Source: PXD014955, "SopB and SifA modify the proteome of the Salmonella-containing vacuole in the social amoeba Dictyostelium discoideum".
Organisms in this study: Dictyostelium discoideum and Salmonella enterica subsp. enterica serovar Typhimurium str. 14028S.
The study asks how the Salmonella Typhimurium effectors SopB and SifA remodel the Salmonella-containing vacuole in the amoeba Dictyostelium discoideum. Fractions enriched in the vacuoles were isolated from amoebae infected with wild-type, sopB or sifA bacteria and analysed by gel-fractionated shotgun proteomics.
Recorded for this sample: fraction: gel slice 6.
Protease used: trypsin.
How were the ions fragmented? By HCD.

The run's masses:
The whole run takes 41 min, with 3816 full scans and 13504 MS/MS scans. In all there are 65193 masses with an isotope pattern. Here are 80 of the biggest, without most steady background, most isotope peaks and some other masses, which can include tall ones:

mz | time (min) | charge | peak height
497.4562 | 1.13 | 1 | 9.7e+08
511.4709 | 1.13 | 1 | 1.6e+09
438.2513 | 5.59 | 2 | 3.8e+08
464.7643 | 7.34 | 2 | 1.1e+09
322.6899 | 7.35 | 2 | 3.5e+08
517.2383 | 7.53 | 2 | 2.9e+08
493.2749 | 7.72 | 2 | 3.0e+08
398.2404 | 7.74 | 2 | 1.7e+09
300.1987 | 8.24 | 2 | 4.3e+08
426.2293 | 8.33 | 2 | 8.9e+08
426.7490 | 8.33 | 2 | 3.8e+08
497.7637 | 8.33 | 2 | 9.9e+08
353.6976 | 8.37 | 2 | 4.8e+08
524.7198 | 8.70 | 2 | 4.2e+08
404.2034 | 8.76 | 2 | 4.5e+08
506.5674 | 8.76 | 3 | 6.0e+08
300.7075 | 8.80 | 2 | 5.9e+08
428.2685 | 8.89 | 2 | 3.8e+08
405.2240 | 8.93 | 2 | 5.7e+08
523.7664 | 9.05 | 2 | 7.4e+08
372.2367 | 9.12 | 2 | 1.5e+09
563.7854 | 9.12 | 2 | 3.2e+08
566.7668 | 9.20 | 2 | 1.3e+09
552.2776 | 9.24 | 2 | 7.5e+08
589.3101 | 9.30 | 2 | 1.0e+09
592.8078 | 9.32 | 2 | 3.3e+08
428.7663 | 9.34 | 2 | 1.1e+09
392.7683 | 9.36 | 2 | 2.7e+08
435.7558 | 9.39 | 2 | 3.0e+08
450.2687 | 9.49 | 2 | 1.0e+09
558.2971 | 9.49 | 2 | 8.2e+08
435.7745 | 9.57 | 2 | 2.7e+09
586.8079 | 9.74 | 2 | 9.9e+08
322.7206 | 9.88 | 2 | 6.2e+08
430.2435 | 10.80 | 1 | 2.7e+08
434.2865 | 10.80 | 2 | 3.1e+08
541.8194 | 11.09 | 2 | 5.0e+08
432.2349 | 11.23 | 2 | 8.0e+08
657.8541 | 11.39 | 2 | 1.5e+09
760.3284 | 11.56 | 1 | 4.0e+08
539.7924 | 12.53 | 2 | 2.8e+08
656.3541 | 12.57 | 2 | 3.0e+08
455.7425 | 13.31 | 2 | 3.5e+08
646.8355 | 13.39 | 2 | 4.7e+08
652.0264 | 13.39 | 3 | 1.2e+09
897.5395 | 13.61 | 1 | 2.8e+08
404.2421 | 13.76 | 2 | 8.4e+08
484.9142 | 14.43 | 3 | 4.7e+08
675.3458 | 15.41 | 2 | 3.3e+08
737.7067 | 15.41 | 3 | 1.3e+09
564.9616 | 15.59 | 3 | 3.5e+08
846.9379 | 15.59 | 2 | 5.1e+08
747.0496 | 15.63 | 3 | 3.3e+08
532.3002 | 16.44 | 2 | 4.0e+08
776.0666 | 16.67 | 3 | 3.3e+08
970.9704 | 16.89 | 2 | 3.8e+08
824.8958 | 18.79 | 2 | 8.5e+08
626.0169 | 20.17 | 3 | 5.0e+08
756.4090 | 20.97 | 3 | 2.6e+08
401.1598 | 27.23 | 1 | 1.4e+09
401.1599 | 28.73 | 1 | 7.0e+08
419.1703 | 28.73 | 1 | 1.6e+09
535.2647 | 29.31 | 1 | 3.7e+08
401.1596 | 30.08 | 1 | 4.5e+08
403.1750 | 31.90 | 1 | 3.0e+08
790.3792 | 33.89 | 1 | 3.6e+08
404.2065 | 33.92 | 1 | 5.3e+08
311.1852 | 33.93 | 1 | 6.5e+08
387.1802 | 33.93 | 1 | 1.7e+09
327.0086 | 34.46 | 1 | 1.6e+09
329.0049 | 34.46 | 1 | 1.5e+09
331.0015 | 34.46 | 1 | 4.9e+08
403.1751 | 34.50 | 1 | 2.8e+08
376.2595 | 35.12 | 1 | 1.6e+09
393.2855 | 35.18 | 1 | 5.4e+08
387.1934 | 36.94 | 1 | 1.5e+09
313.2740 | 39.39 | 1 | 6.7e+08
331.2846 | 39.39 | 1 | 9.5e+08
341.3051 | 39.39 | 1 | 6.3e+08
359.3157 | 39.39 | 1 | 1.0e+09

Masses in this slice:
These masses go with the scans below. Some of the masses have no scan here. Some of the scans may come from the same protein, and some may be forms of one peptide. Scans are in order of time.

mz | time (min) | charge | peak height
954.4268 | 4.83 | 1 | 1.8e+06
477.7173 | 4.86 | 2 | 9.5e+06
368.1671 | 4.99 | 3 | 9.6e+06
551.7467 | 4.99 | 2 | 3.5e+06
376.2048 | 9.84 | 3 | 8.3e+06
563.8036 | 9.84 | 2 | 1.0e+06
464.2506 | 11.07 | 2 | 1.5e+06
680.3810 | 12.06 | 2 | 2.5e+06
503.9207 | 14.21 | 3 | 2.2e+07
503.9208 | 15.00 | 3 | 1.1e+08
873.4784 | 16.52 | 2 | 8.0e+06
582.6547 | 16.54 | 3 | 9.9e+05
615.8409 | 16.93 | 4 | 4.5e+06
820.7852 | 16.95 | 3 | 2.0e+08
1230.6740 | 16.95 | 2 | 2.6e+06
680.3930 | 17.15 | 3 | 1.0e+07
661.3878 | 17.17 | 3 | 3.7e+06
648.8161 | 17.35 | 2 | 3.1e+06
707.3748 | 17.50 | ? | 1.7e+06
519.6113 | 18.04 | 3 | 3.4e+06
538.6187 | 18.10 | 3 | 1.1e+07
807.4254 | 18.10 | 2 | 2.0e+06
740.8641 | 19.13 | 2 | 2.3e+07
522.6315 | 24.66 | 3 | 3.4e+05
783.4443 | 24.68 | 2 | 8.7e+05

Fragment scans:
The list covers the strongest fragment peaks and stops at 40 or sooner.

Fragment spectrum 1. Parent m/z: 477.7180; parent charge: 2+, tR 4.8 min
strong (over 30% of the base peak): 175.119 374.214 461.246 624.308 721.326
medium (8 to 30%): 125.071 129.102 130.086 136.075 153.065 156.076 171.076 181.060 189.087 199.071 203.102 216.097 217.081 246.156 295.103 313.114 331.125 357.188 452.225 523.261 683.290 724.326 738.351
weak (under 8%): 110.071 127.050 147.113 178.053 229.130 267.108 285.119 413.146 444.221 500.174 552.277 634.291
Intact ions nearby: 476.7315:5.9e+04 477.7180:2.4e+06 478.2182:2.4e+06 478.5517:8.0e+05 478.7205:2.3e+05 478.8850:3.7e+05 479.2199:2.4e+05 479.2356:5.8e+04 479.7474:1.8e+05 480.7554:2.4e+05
Labelled peaks: 175.119 is y1 +R, 246.156 is y2 +A, 374.214 is y3 +Q, 461.246 is y4 +S, 624.308 is y5 +Y, 738.351 is y6 +N, 217.081 is b2 +(fo)-ST, 331.125 is b3 +N, 229.130 is y2-NH3, 357.188 is y3-NH3, 444.221 is y4-NH3, 721.326 is y6-NH3, 199.071 is b2-H2O, 313.114 is b3-H2O, 189.087 is a2, 216.097 is internal TN, 136.075 is Y immonium
Sequence: (fo)-STNYSQAR (0.90)
Protein: Elongation factor 1-alpha (eef1a1, P0CT31)

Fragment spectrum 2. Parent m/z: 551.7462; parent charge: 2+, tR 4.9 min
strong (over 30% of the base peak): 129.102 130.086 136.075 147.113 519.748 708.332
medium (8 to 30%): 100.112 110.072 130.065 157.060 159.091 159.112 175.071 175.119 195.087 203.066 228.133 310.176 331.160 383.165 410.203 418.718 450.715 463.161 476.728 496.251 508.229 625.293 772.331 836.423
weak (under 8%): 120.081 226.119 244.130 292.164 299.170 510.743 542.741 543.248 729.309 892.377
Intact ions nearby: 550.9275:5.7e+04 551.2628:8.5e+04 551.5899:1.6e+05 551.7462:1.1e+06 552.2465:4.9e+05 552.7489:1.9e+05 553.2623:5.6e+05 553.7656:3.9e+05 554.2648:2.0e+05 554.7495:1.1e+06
Labelled peaks: 147.113 is y1 +K, 310.176 is y2 +Y, 496.251 is y3 +W, 625.293 is y4 +E, 772.331 is y5 +M(ox), 450.715 is y6++ +K, 508.229 is y7++ +D, 203.066 is b2 +SD, 331.160 is b3 +K, 129.102 is y1-H2O, 130.086 is y1-NH3, 292.164 is y2-H2O, 708.332 is y5-CH4SO, 836.423 is y6-CH4SO, 418.718 is y6-CH4SO++, 892.377 is b7-CH4SO, 175.071 is a2, 519.748 is parent-CH4SO++, 542.741 is parent-H2O++, 244.130 is internal DK, 463.161 is internal M(ox)EW, 136.075 is Y immonium, 159.091 is W immonium
Sequence: SDKM(ox)EWYK (0.99)
Protein: Elongation factor 1-alpha (eef1a1, P0CT31)

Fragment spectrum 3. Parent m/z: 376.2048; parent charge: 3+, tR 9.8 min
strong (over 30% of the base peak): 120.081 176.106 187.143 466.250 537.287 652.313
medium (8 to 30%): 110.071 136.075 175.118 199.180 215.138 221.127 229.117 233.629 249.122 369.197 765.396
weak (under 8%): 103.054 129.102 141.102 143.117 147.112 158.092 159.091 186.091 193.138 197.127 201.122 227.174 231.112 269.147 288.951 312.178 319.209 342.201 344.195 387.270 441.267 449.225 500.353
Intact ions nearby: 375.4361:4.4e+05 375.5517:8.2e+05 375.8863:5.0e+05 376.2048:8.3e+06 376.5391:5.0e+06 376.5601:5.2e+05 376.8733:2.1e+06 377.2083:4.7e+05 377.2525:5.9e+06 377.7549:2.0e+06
Labelled peaks: 175.118 is y1 +R, 312.178 is y2 +H, 369.197 is y3 +G, 466.250 is y4 +P, 233.629 is y4++, 537.287 is y5 +A, 269.147 is y5++, 652.313 is y6 +D, 765.396 is y7 +I, 249.122 is b2 +FT, 158.092 is y1-NH3, 449.225 is y4-NH3, 231.112 is b2-H2O, 344.195 is b3-H2O, 221.127 is a2, 187.143 is internal TI-CO, 197.127 is internal TI-H2O, 199.180 is internal II-CO, 201.122 is internal ID-CO, 215.138 is internal TI, 227.174 is internal II, 229.117 is internal ID, 342.201 is internal IID, 110.071 is H immonium, 120.081 is F immonium
Sequence: FTIIDAPGHR (0.99)
Protein: Elongation factor 1-alpha (eef1a1, P0CT31)

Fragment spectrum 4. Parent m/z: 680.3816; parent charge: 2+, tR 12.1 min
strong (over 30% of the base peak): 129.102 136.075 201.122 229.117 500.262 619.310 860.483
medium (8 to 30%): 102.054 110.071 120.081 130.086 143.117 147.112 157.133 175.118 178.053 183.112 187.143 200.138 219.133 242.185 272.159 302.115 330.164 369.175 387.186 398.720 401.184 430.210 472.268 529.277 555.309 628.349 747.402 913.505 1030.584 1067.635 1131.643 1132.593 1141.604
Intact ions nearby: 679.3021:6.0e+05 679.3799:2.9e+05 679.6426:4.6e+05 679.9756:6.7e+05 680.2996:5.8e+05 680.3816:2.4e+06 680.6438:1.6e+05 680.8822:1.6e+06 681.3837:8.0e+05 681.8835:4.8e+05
Labelled peaks: 219.133 is y2 +VT, 619.310 is y6, 747.402 is y7 +K, 860.483 is y8 +I, 1030.584 is y10 +GI, 1131.643 is y11 +T, 229.117 is b2 +VE, 330.164 is b3 +T, 387.186 is b4 +G, 500.262 is b5 +I, 1141.604 is b11, 102.054 is y1-H2O, 555.309 is y6-CH4SO, 1067.635 is y11-CH4SO, 369.175 is b4-H2O, 201.122 is a2, 242.185 is internal IK, 272.159 is internal TGI, 302.115 is internal PGM(ox), 401.184 is internal PGM(ox)V, 430.210 is internal KPGM(ox)
Sequence: VETGIIKPGM(ox)VVT (0.98)
Protein: Elongation factor 1-alpha (eef1a1, P0CT31)

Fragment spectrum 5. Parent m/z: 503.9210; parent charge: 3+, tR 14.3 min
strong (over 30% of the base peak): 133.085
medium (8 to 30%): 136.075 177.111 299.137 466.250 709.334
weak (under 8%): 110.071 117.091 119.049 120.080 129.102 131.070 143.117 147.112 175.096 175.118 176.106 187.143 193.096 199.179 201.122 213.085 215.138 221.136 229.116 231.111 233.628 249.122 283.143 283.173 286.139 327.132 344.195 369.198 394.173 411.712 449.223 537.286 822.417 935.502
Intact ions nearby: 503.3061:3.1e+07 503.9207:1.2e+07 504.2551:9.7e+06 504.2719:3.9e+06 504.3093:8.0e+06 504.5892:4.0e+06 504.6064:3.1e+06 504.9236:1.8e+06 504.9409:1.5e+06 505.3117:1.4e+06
Compared with scan 3, the neutral mass is about 383.15 Da heavier. Shared peaks include scan 3's y1, y3, y4, y4++ and y5.
Labelled peaks: 175.118 is y1 +R, 369.198 is y3 +GH, 466.250 is y4 +P, 233.628 is y4++, 537.286 is y5 +A, 709.334 is y6 +D(cam), 822.417 is y7 +I, 411.712 is y7++, 935.502 is y8 +I, 327.132 is b2 +YY, 449.223 is y4-NH3, 299.137 is a2, 110.071 is H immonium, 120.080 is F immonium, 136.075 is Y immonium
Sequence: YYFTIID(cam)APGHR (0.90)
Protein: Elongation factor 1-alpha (eef1a1, P0CT31)

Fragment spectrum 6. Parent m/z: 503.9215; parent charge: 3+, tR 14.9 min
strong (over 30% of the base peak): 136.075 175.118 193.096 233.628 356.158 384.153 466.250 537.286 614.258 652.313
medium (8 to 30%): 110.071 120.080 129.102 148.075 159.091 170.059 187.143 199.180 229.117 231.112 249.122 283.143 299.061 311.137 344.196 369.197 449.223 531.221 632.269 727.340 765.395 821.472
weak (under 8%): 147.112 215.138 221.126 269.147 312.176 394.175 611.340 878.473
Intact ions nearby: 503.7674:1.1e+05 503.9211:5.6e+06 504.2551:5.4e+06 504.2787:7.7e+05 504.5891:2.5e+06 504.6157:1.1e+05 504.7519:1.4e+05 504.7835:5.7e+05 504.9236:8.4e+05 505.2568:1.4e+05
Same precursor as scan 5. A modification may sit on another residue here, which would move the fragments between the two sites. Recurring here: scan 5's y1, y3, y4, y4++ and y5.
Labelled peaks: 175.118 is y1 +R, 312.176 is y2 +H, 369.197 is y3 +G, 466.250 is y4 +P, 233.628 is y4++, 537.286 is y5 +A, 269.147 is y5++, 652.313 is y6 +D, 765.395 is y7 +I, 878.473 is y8 +I, 384.153 is b2 +(cam)-YY, 531.221 is b3 +F, 632.269 is b4 +T, 449.223 is y4-NH3, 614.258 is b4-H2O, 727.340 is b5-H2O, 193.096 is a1, 356.158 is a2, 187.143 is internal TI-CO, 215.138 is internal TI, 221.126 is internal FT-CO, 229.117 is internal ID, 231.112 is internal FT-H2O, 249.122 is internal FT, 283.143 is internal YF-CO, 311.137 is internal YF, 110.071 is H immonium, 120.080 is F immonium, 136.075 is Y immonium
Sequence: (cam)-YYFTIIDAPGHR (0.75); alternatively another sequence or form (0.25)
Protein: Elongation factor 1-alpha (eef1a1, P0CT31), if the peptide is right

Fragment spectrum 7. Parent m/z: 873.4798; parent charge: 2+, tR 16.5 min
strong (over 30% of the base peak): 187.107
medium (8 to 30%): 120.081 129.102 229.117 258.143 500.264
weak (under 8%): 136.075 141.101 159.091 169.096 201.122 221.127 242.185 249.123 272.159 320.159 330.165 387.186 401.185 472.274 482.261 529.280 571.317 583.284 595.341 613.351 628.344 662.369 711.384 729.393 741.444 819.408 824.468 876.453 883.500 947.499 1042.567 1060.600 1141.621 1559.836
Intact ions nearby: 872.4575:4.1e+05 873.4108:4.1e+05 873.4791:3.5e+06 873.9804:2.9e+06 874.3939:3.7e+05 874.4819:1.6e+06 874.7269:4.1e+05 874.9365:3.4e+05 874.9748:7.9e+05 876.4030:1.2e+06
Against scan 4, the neutral mass is about 386.20 Da heavier. Shared peaks include that scan's b2, b3, b4, b5 and b11.
Labelled peaks: 187.107 is y2 +PA, 258.143 is y3 +A, 229.117 is b2 +VE, 330.165 is b3 +T, 387.186 is b4 +G, 500.264 is b5 +I, 613.351 is b6 +I, 741.444 is b7 +K, 1042.567 is b10 +PGM(ox), 1141.621 is b11 +V, 571.317 is b11++, 1559.836 is b15, 169.096 is y2-H2O, 482.261 is b5-H2O, 595.341 is b6-H2O, 662.369 is b13-H2O++, 201.122 is a2, 472.274 is a5, 221.127 is internal TF-CO, 242.185 is internal IK, 249.123 is internal TF, 272.159 is internal TGI, 320.159 is internal TFA, 401.185 is internal PGM(ox)V, 120.081 is F immonium
Sequence: VETGIIKPGM(ox)VVTFAPA (0.95)
Protein: Elongation factor 1-alpha (eef1a1, P0CT31)

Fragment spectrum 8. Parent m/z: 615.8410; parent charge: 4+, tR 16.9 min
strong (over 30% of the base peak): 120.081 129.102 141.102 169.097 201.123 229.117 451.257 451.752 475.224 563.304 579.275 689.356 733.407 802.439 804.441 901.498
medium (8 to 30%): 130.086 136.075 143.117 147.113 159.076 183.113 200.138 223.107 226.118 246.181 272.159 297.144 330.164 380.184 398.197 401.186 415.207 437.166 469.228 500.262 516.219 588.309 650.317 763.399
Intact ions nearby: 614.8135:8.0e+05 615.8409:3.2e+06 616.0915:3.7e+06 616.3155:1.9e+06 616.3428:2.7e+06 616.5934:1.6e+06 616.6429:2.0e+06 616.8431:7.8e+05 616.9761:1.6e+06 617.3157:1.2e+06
Relative to scan 7, this peptide measures about 714.39 Da heavier. The peaks in common include that scan's b2 and b3. Shifted by that mass: that scan's y2 to 901.498 (y9 here).
Labelled peaks: 147.113 is y1 +K, 246.181 is y2 +V, 563.304 is y5 +STE, 733.407 is y7 +GL, 804.441 is y8 +A, 901.498 is y9 +P, 451.257 is y9++, 229.117 is b2 +VE, 330.164 is b3 +T, 129.102 is y1-H2O, 130.086 is y1-NH3, 201.123 is a2, 141.102 is internal AP-CO, 159.076 is internal TG, 169.097 is internal AP, 226.118 is internal PAG, 272.159 is internal TGI, 401.186 is internal PGM(ox)V, 120.081 is F immonium
Sequence: VETGIIKPGM(ox)VVTFAPAGLSTEVK (0.90)
Protein: Elongation factor 1-alpha (eef1a1, P0CT31)

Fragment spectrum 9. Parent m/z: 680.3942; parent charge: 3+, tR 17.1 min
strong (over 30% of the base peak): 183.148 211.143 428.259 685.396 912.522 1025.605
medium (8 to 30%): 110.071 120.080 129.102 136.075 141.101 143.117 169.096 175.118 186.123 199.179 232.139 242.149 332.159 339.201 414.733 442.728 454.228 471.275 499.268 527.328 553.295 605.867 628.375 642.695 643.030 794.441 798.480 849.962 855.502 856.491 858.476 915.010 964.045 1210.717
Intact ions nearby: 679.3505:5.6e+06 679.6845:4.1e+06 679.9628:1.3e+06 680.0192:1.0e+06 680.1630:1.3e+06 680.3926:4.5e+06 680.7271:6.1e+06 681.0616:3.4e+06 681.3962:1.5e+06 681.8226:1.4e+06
Labelled peaks: 175.118 is y1 +R, 232.139 is y2 +G, 428.259 is y4 +PV, 527.328 is y5 +V, 628.375 is y6 +T, 685.396 is y7 +G, 798.480 is y8 +I, 855.502 is y9 +G, 912.522 is y10 +G, 1025.605 is y11 +I, 1210.717 is y12 +K(cam), 605.867 is y12++, 794.441 is y15++ +DVY, 858.476 is y16++ +Q, 915.010 is y17++ +L, 642.695 is y18+++ +P, 211.143 is b2 +IP, 849.962 is y16-NH3++, 499.268 is b8-NH3++, 183.148 is a2, 242.149 is internal LQ, 339.201 is internal PLQ, 454.228 is internal PLQD, 553.295 is internal PLQDV, 136.075 is Y immonium, 643.030 is y18+++ isotope
Sequence: IPLQDVYK(cam)IGGIGTVPVGR (0.85); alternatively another sequence or form (0.15)
Protein: Elongation factor 1-alpha (eef1a1, P0CT31)

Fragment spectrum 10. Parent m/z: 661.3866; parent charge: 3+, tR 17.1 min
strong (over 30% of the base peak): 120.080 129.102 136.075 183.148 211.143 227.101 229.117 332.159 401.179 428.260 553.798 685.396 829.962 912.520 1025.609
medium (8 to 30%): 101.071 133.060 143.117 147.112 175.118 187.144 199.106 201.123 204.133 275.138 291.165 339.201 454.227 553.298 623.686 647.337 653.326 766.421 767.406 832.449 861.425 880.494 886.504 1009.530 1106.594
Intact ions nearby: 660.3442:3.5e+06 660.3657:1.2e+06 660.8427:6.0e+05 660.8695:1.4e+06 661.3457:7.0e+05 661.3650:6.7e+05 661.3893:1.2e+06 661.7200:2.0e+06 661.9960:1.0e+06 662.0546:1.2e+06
Against scan 9, the neutral mass is about 57.02 Da lighter. The peaks in common include that scan's b2, y1, y4, y7, y10 and y11. Shifted by that mass, divided by the ion's charge: that scan's y16++ to 829.962, y17++ to 886.504, y18+++ to 623.686.
Labelled peaks: 175.118 is y1 +R, 428.260 is y4 +PVG, 685.396 is y7 +GTV, 912.520 is y10 +GGI, 1025.609 is y11 +I, 829.962 is y16++, 886.504 is y17++ +L, 623.686 is y18+++ +P, 211.143 is b2 +IP, 183.148 is a2, 339.201 is internal PLQ, 454.227 is internal PLQD, 553.298 is internal PLQDV, 101.071 is Q immonium, 136.075 is Y immonium
Sequence: IPLQDVYKIGGIGTVPVGR (0.90)
Protein: Elongation factor 1-alpha (eef1a1, P0CT31)

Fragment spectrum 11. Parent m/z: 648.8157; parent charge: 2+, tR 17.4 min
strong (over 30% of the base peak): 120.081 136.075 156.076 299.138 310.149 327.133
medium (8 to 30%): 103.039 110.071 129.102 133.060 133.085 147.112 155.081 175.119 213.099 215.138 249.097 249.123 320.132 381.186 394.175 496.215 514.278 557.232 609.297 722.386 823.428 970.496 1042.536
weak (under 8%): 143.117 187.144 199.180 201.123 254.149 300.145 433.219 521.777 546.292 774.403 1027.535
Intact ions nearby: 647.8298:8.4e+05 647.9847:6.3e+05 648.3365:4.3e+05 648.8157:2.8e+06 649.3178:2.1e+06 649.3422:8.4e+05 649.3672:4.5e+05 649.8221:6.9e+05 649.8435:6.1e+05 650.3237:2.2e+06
Compared with scan 5, this peptide measures about 213.12 Da lighter. The peaks in common include that scan's b2. Shifted by that mass: that scan's y3 to 156.076 (y1 here), y6 to 496.215 (y5 here), y7 to 609.297 (y6 here), y8 to 722.386 (y7 here).
Labelled peaks: 156.076 is y1 +H, 213.099 is y2 +G, 310.149 is y3 +P, 381.186 is y4 +A, 496.215 is y5 +D, 609.297 is y6 +I, 722.386 is y7 +I, 823.428 is y8 +T, 970.496 is y9 +F, 327.133 is b2 +YY, 557.232 is b4-H2O, 299.138 is a2, 155.081 is internal PG, 187.144 is internal TI-CO, 215.138 is internal TI, 249.123 is internal FT, 110.071 is H immonium, 120.081 is F immonium, 136.075 is Y immonium
Sequence: YYFTIIDAPGH (0.99)
Protein: Elongation factor 1-alpha (eef1a1, P0CT31)

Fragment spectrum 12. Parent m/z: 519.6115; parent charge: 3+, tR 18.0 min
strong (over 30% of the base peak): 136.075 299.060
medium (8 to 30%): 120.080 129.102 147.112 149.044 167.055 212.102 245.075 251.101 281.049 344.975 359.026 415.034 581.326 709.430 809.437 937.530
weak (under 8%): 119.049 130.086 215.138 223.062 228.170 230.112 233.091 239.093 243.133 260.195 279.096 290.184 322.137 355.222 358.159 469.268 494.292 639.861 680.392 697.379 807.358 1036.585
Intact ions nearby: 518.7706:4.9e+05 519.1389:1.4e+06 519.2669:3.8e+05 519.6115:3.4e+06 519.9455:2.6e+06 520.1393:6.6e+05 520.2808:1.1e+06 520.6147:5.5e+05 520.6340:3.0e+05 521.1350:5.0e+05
Labelled peaks: 147.112 is y1 +K, 260.195 is y2 +I, 494.292 is y4 +SF, 581.326 is y5 +S, 680.392 is y6 +V, 809.437 is y7 +E, 937.530 is y8 +K, 469.268 is y8++, 639.861 is y11++ +EIV, 697.379 is y12++ +D, 279.096 is b2 +YD, 129.102 is y1-H2O, 130.086 is y1-NH3, 251.101 is a2, 322.137 is internal SSF, 358.159 is internal DEI, 120.080 is F immonium, 136.075 is Y immonium
Sequence: YDEIVKEVSSFIK (0.99)
Protein: Elongation factor 1-alpha (eef1a1, P0CT31)

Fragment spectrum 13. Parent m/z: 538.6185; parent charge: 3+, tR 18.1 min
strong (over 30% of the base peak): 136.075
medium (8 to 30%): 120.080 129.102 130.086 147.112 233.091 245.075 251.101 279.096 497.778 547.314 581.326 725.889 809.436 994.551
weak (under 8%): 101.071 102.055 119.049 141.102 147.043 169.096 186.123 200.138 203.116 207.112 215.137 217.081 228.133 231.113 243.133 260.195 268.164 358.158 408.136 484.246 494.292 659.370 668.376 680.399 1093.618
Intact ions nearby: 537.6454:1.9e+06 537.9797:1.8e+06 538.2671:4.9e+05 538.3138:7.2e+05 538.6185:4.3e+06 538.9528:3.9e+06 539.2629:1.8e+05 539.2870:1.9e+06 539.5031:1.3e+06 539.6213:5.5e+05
Relative to scan 12, the neutral mass is about 57.02 Da heavier. The peaks in common include scan 12's b2, y1, y2, y4, y5, y6 and y7. Moved by the same mass, divided by the ion's charge: that scan's y8 to 994.551, y8++ to 497.778, y11++ to 668.376, y12++ to 725.889.
Labelled peaks: 147.112 is y1 +K, 260.195 is y2 +I, 494.292 is y4 +SF, 581.326 is y5 +S, 680.399 is y6 +V, 809.436 is y7 +E, 994.551 is y8 +K(cam), 497.778 is y8++, 1093.618 is y9 +V, 547.314 is y9++, 668.376 is y11++ +EI, 725.889 is y12++ +D, 279.096 is b2 +YD, 408.136 is b3 +E, 129.102 is y1-H2O, 130.086 is y1-NH3, 659.370 is y11-H2O++, 251.101 is a2, 215.137 is internal EI-CO, 217.081 is internal DE-CO, 243.133 is internal EI, 245.075 is internal DE, 358.158 is internal DEI, 102.055 is E immonium, 120.080 is F immonium, 136.075 is Y immonium
Sequence: YDEIVK(cam)EVSSFIK (0.85); alternatively YDEIVKE(cam)VSSFIK (0.05)
Protein: Elongation factor 1-alpha (eef1a1, P0CT31)

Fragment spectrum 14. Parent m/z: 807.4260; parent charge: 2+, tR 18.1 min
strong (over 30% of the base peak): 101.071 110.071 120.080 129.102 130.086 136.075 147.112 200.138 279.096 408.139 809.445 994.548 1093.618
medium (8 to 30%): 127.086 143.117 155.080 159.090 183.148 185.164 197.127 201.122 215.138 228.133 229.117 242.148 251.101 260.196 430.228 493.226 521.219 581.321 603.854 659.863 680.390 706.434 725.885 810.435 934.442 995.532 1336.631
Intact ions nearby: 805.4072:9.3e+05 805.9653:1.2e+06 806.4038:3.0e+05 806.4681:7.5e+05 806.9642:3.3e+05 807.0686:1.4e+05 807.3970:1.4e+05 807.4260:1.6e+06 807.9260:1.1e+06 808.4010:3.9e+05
The same neutral mass as scan 13, in a different charge state and at about the same time. Recurring here: scan 13's y1, y2, y5, y6, y7, y8, y9 and y12++.
Labelled peaks: 147.112 is y1 +K, 260.196 is y2 +I, 581.321 is y5 +SSF, 680.390 is y6 +V, 809.445 is y7 +E, 994.548 is y8 +K(cam), 1093.618 is y9 +V, 603.854 is y10++ +I, 725.885 is y12++ +DE, 279.096 is b2 +YD, 408.139 is b3 +E, 521.219 is b4 +I, 934.442 is b7 +VK(cam)E, 129.102 is y1-H2O, 130.086 is y1-NH3, 659.863 is y11-NH3++, 1336.631 is b11-H2O, 251.101 is a2, 493.226 is a4, 201.122 is internal EV-CO, 229.117 is internal EV, 120.080 is F immonium, 136.075 is Y immonium
Sequence: YDEIVK(cam)EVSSFIK (0.60); alternatively YDEIVKE(cam)VSSFIK (0.10); alternatively another sequence or form (0.30)
Protein: Elongation factor 1-alpha (eef1a1, P0CT31), if the peptide is right

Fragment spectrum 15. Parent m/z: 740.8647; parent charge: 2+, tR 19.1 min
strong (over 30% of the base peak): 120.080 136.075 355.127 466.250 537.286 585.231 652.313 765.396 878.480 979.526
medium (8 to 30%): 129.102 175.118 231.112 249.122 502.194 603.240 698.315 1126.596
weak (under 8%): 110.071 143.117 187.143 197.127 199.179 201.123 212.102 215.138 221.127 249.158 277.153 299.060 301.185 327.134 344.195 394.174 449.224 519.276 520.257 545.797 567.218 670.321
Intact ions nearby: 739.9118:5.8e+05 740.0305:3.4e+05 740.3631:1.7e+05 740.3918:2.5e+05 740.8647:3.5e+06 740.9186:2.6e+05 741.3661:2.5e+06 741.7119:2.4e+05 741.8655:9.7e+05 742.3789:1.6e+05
Against scan 5, this peptide measures about 29.03 Da lighter. Recurring here: scan 5's y1, y4 and y5.
Labelled peaks: 175.118 is y1 +R, 466.250 is y4 +PGH, 537.286 is y5 +A, 652.313 is y6 +D, 765.396 is y7 +I, 878.480 is y8 +I, 979.526 is y9 +T, 1126.596 is y10 +F, 355.127 is b2 +(fo)-YY, 502.194 is b3 +F, 603.240 is b4 +T, 449.224 is y4-NH3, 520.257 is y5-NH3, 585.231 is b4-H2O, 698.315 is b5-H2O, 327.134 is a2, 187.143 is internal TI-CO, 197.127 is internal TI-H2O, 215.138 is internal TI, 221.127 is internal FT-CO, 231.112 is internal FT-H2O, 249.122 is internal FT, 110.071 is H immonium, 120.080 is F immonium, 136.075 is Y immonium
Sequence: (fo)-YYFTIIDAPGHR (0.90)
Protein: Elongation factor 1-alpha (eef1a1, P0CT31)

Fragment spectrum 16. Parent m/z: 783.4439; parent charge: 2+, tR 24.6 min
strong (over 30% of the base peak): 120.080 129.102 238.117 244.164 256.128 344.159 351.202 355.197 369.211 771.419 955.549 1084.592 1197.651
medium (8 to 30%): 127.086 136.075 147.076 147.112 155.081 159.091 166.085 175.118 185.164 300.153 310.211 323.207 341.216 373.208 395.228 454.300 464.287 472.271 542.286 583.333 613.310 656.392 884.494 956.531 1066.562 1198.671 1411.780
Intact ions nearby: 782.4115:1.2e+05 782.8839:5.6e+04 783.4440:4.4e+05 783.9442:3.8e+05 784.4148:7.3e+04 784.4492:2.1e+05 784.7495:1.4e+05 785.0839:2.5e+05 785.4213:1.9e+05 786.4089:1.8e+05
Labelled peaks: 147.112 is y1 +K, 244.164 is y2 +P, 373.208 is y3 +E, 472.271 is y4 +V, 656.392 is y6 +AI, 771.419 is y7 +D, 884.494 is y8 +L, 955.549 is y9 +A, 1084.592 is y10 +E, 1197.651 is y11 +L, 1411.780 is y13 +TL, 155.081 is b2 +GP, 256.128 is b3 +T, 369.211 is b4 +L, 129.102 is y1-H2O, 355.197 is y3-H2O, 1066.562 is y10-H2O, 238.117 is b3-H2O, 351.202 is b4-H2O, 464.287 is b5-H2O, 127.086 is a2, 341.216 is a4, 300.153 is internal ALD
Sequence: GPTLLEALDAIVEPK (0.99)
Protein: Elongation factor 1-alpha (eef1a1, P0CT31)

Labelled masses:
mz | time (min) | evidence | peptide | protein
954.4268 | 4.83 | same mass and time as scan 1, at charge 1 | (fo)-STNYSQAR | eef1a1
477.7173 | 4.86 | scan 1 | (fo)-STNYSQAR | eef1a1
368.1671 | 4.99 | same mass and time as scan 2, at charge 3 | SDKM(ox)EWYK | eef1a1
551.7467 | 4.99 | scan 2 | SDKM(ox)EWYK | eef1a1
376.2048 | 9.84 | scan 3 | FTIIDAPGHR | eef1a1
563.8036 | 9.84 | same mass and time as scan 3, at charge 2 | FTIIDAPGHR | eef1a1
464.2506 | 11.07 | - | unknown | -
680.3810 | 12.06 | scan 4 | VETGIIKPGM(ox)VVT | eef1a1
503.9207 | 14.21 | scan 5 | YYFTIID(cam)APGHR | eef1a1
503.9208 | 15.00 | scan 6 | (cam)-YYFTIIDAPGHR (uncertain) | eef1a1, if the peptide is right
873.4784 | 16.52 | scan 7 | VETGIIKPGM(ox)VVTFAPA | eef1a1
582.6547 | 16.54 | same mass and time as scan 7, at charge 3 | VETGIIKPGM(ox)VVTFAPA | eef1a1
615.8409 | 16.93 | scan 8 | VETGIIKPGM(ox)VVTFAPAGLSTEVK | eef1a1
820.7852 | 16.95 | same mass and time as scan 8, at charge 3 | VETGIIKPGM(ox)VVTFAPAGLSTEVK | eef1a1
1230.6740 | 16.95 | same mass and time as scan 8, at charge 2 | VETGIIKPGM(ox)VVTFAPAGLSTEVK | eef1a1
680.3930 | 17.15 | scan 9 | IPLQDVYK(cam)IGGIGTVPVGR | eef1a1
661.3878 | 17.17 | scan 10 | IPLQDVYKIGGIGTVPVGR | eef1a1
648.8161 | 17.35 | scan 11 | YYFTIIDAPGH | eef1a1
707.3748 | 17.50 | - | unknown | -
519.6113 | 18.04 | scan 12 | YDEIVKEVSSFIK | eef1a1
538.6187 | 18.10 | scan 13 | YDEIVK(cam)EVSSFIK (site uncertain) | eef1a1
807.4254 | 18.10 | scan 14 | YDEIVK(cam)EVSSFIK (uncertain) | eef1a1, if the peptide is right
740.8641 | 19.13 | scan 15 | (fo)-YYFTIIDAPGHR | eef1a1
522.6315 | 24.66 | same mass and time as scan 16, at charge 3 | GPTLLEALDAIVEPK | eef1a1
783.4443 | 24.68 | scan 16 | GPTLLEALDAIVEPK | eef1a1

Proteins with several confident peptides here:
- Scans 1, 2, 3, 4, 5, 7, 8, 9, 10, 11, 12, 13, 15 and 16: 11 peptides of Elongation factor 1-alpha (eef1a1, P0CT31). These scans cover residues 85-96, 159-179, 205-227 and 236-278 of its 453 residues. Scans 6 and 14 may belong here too.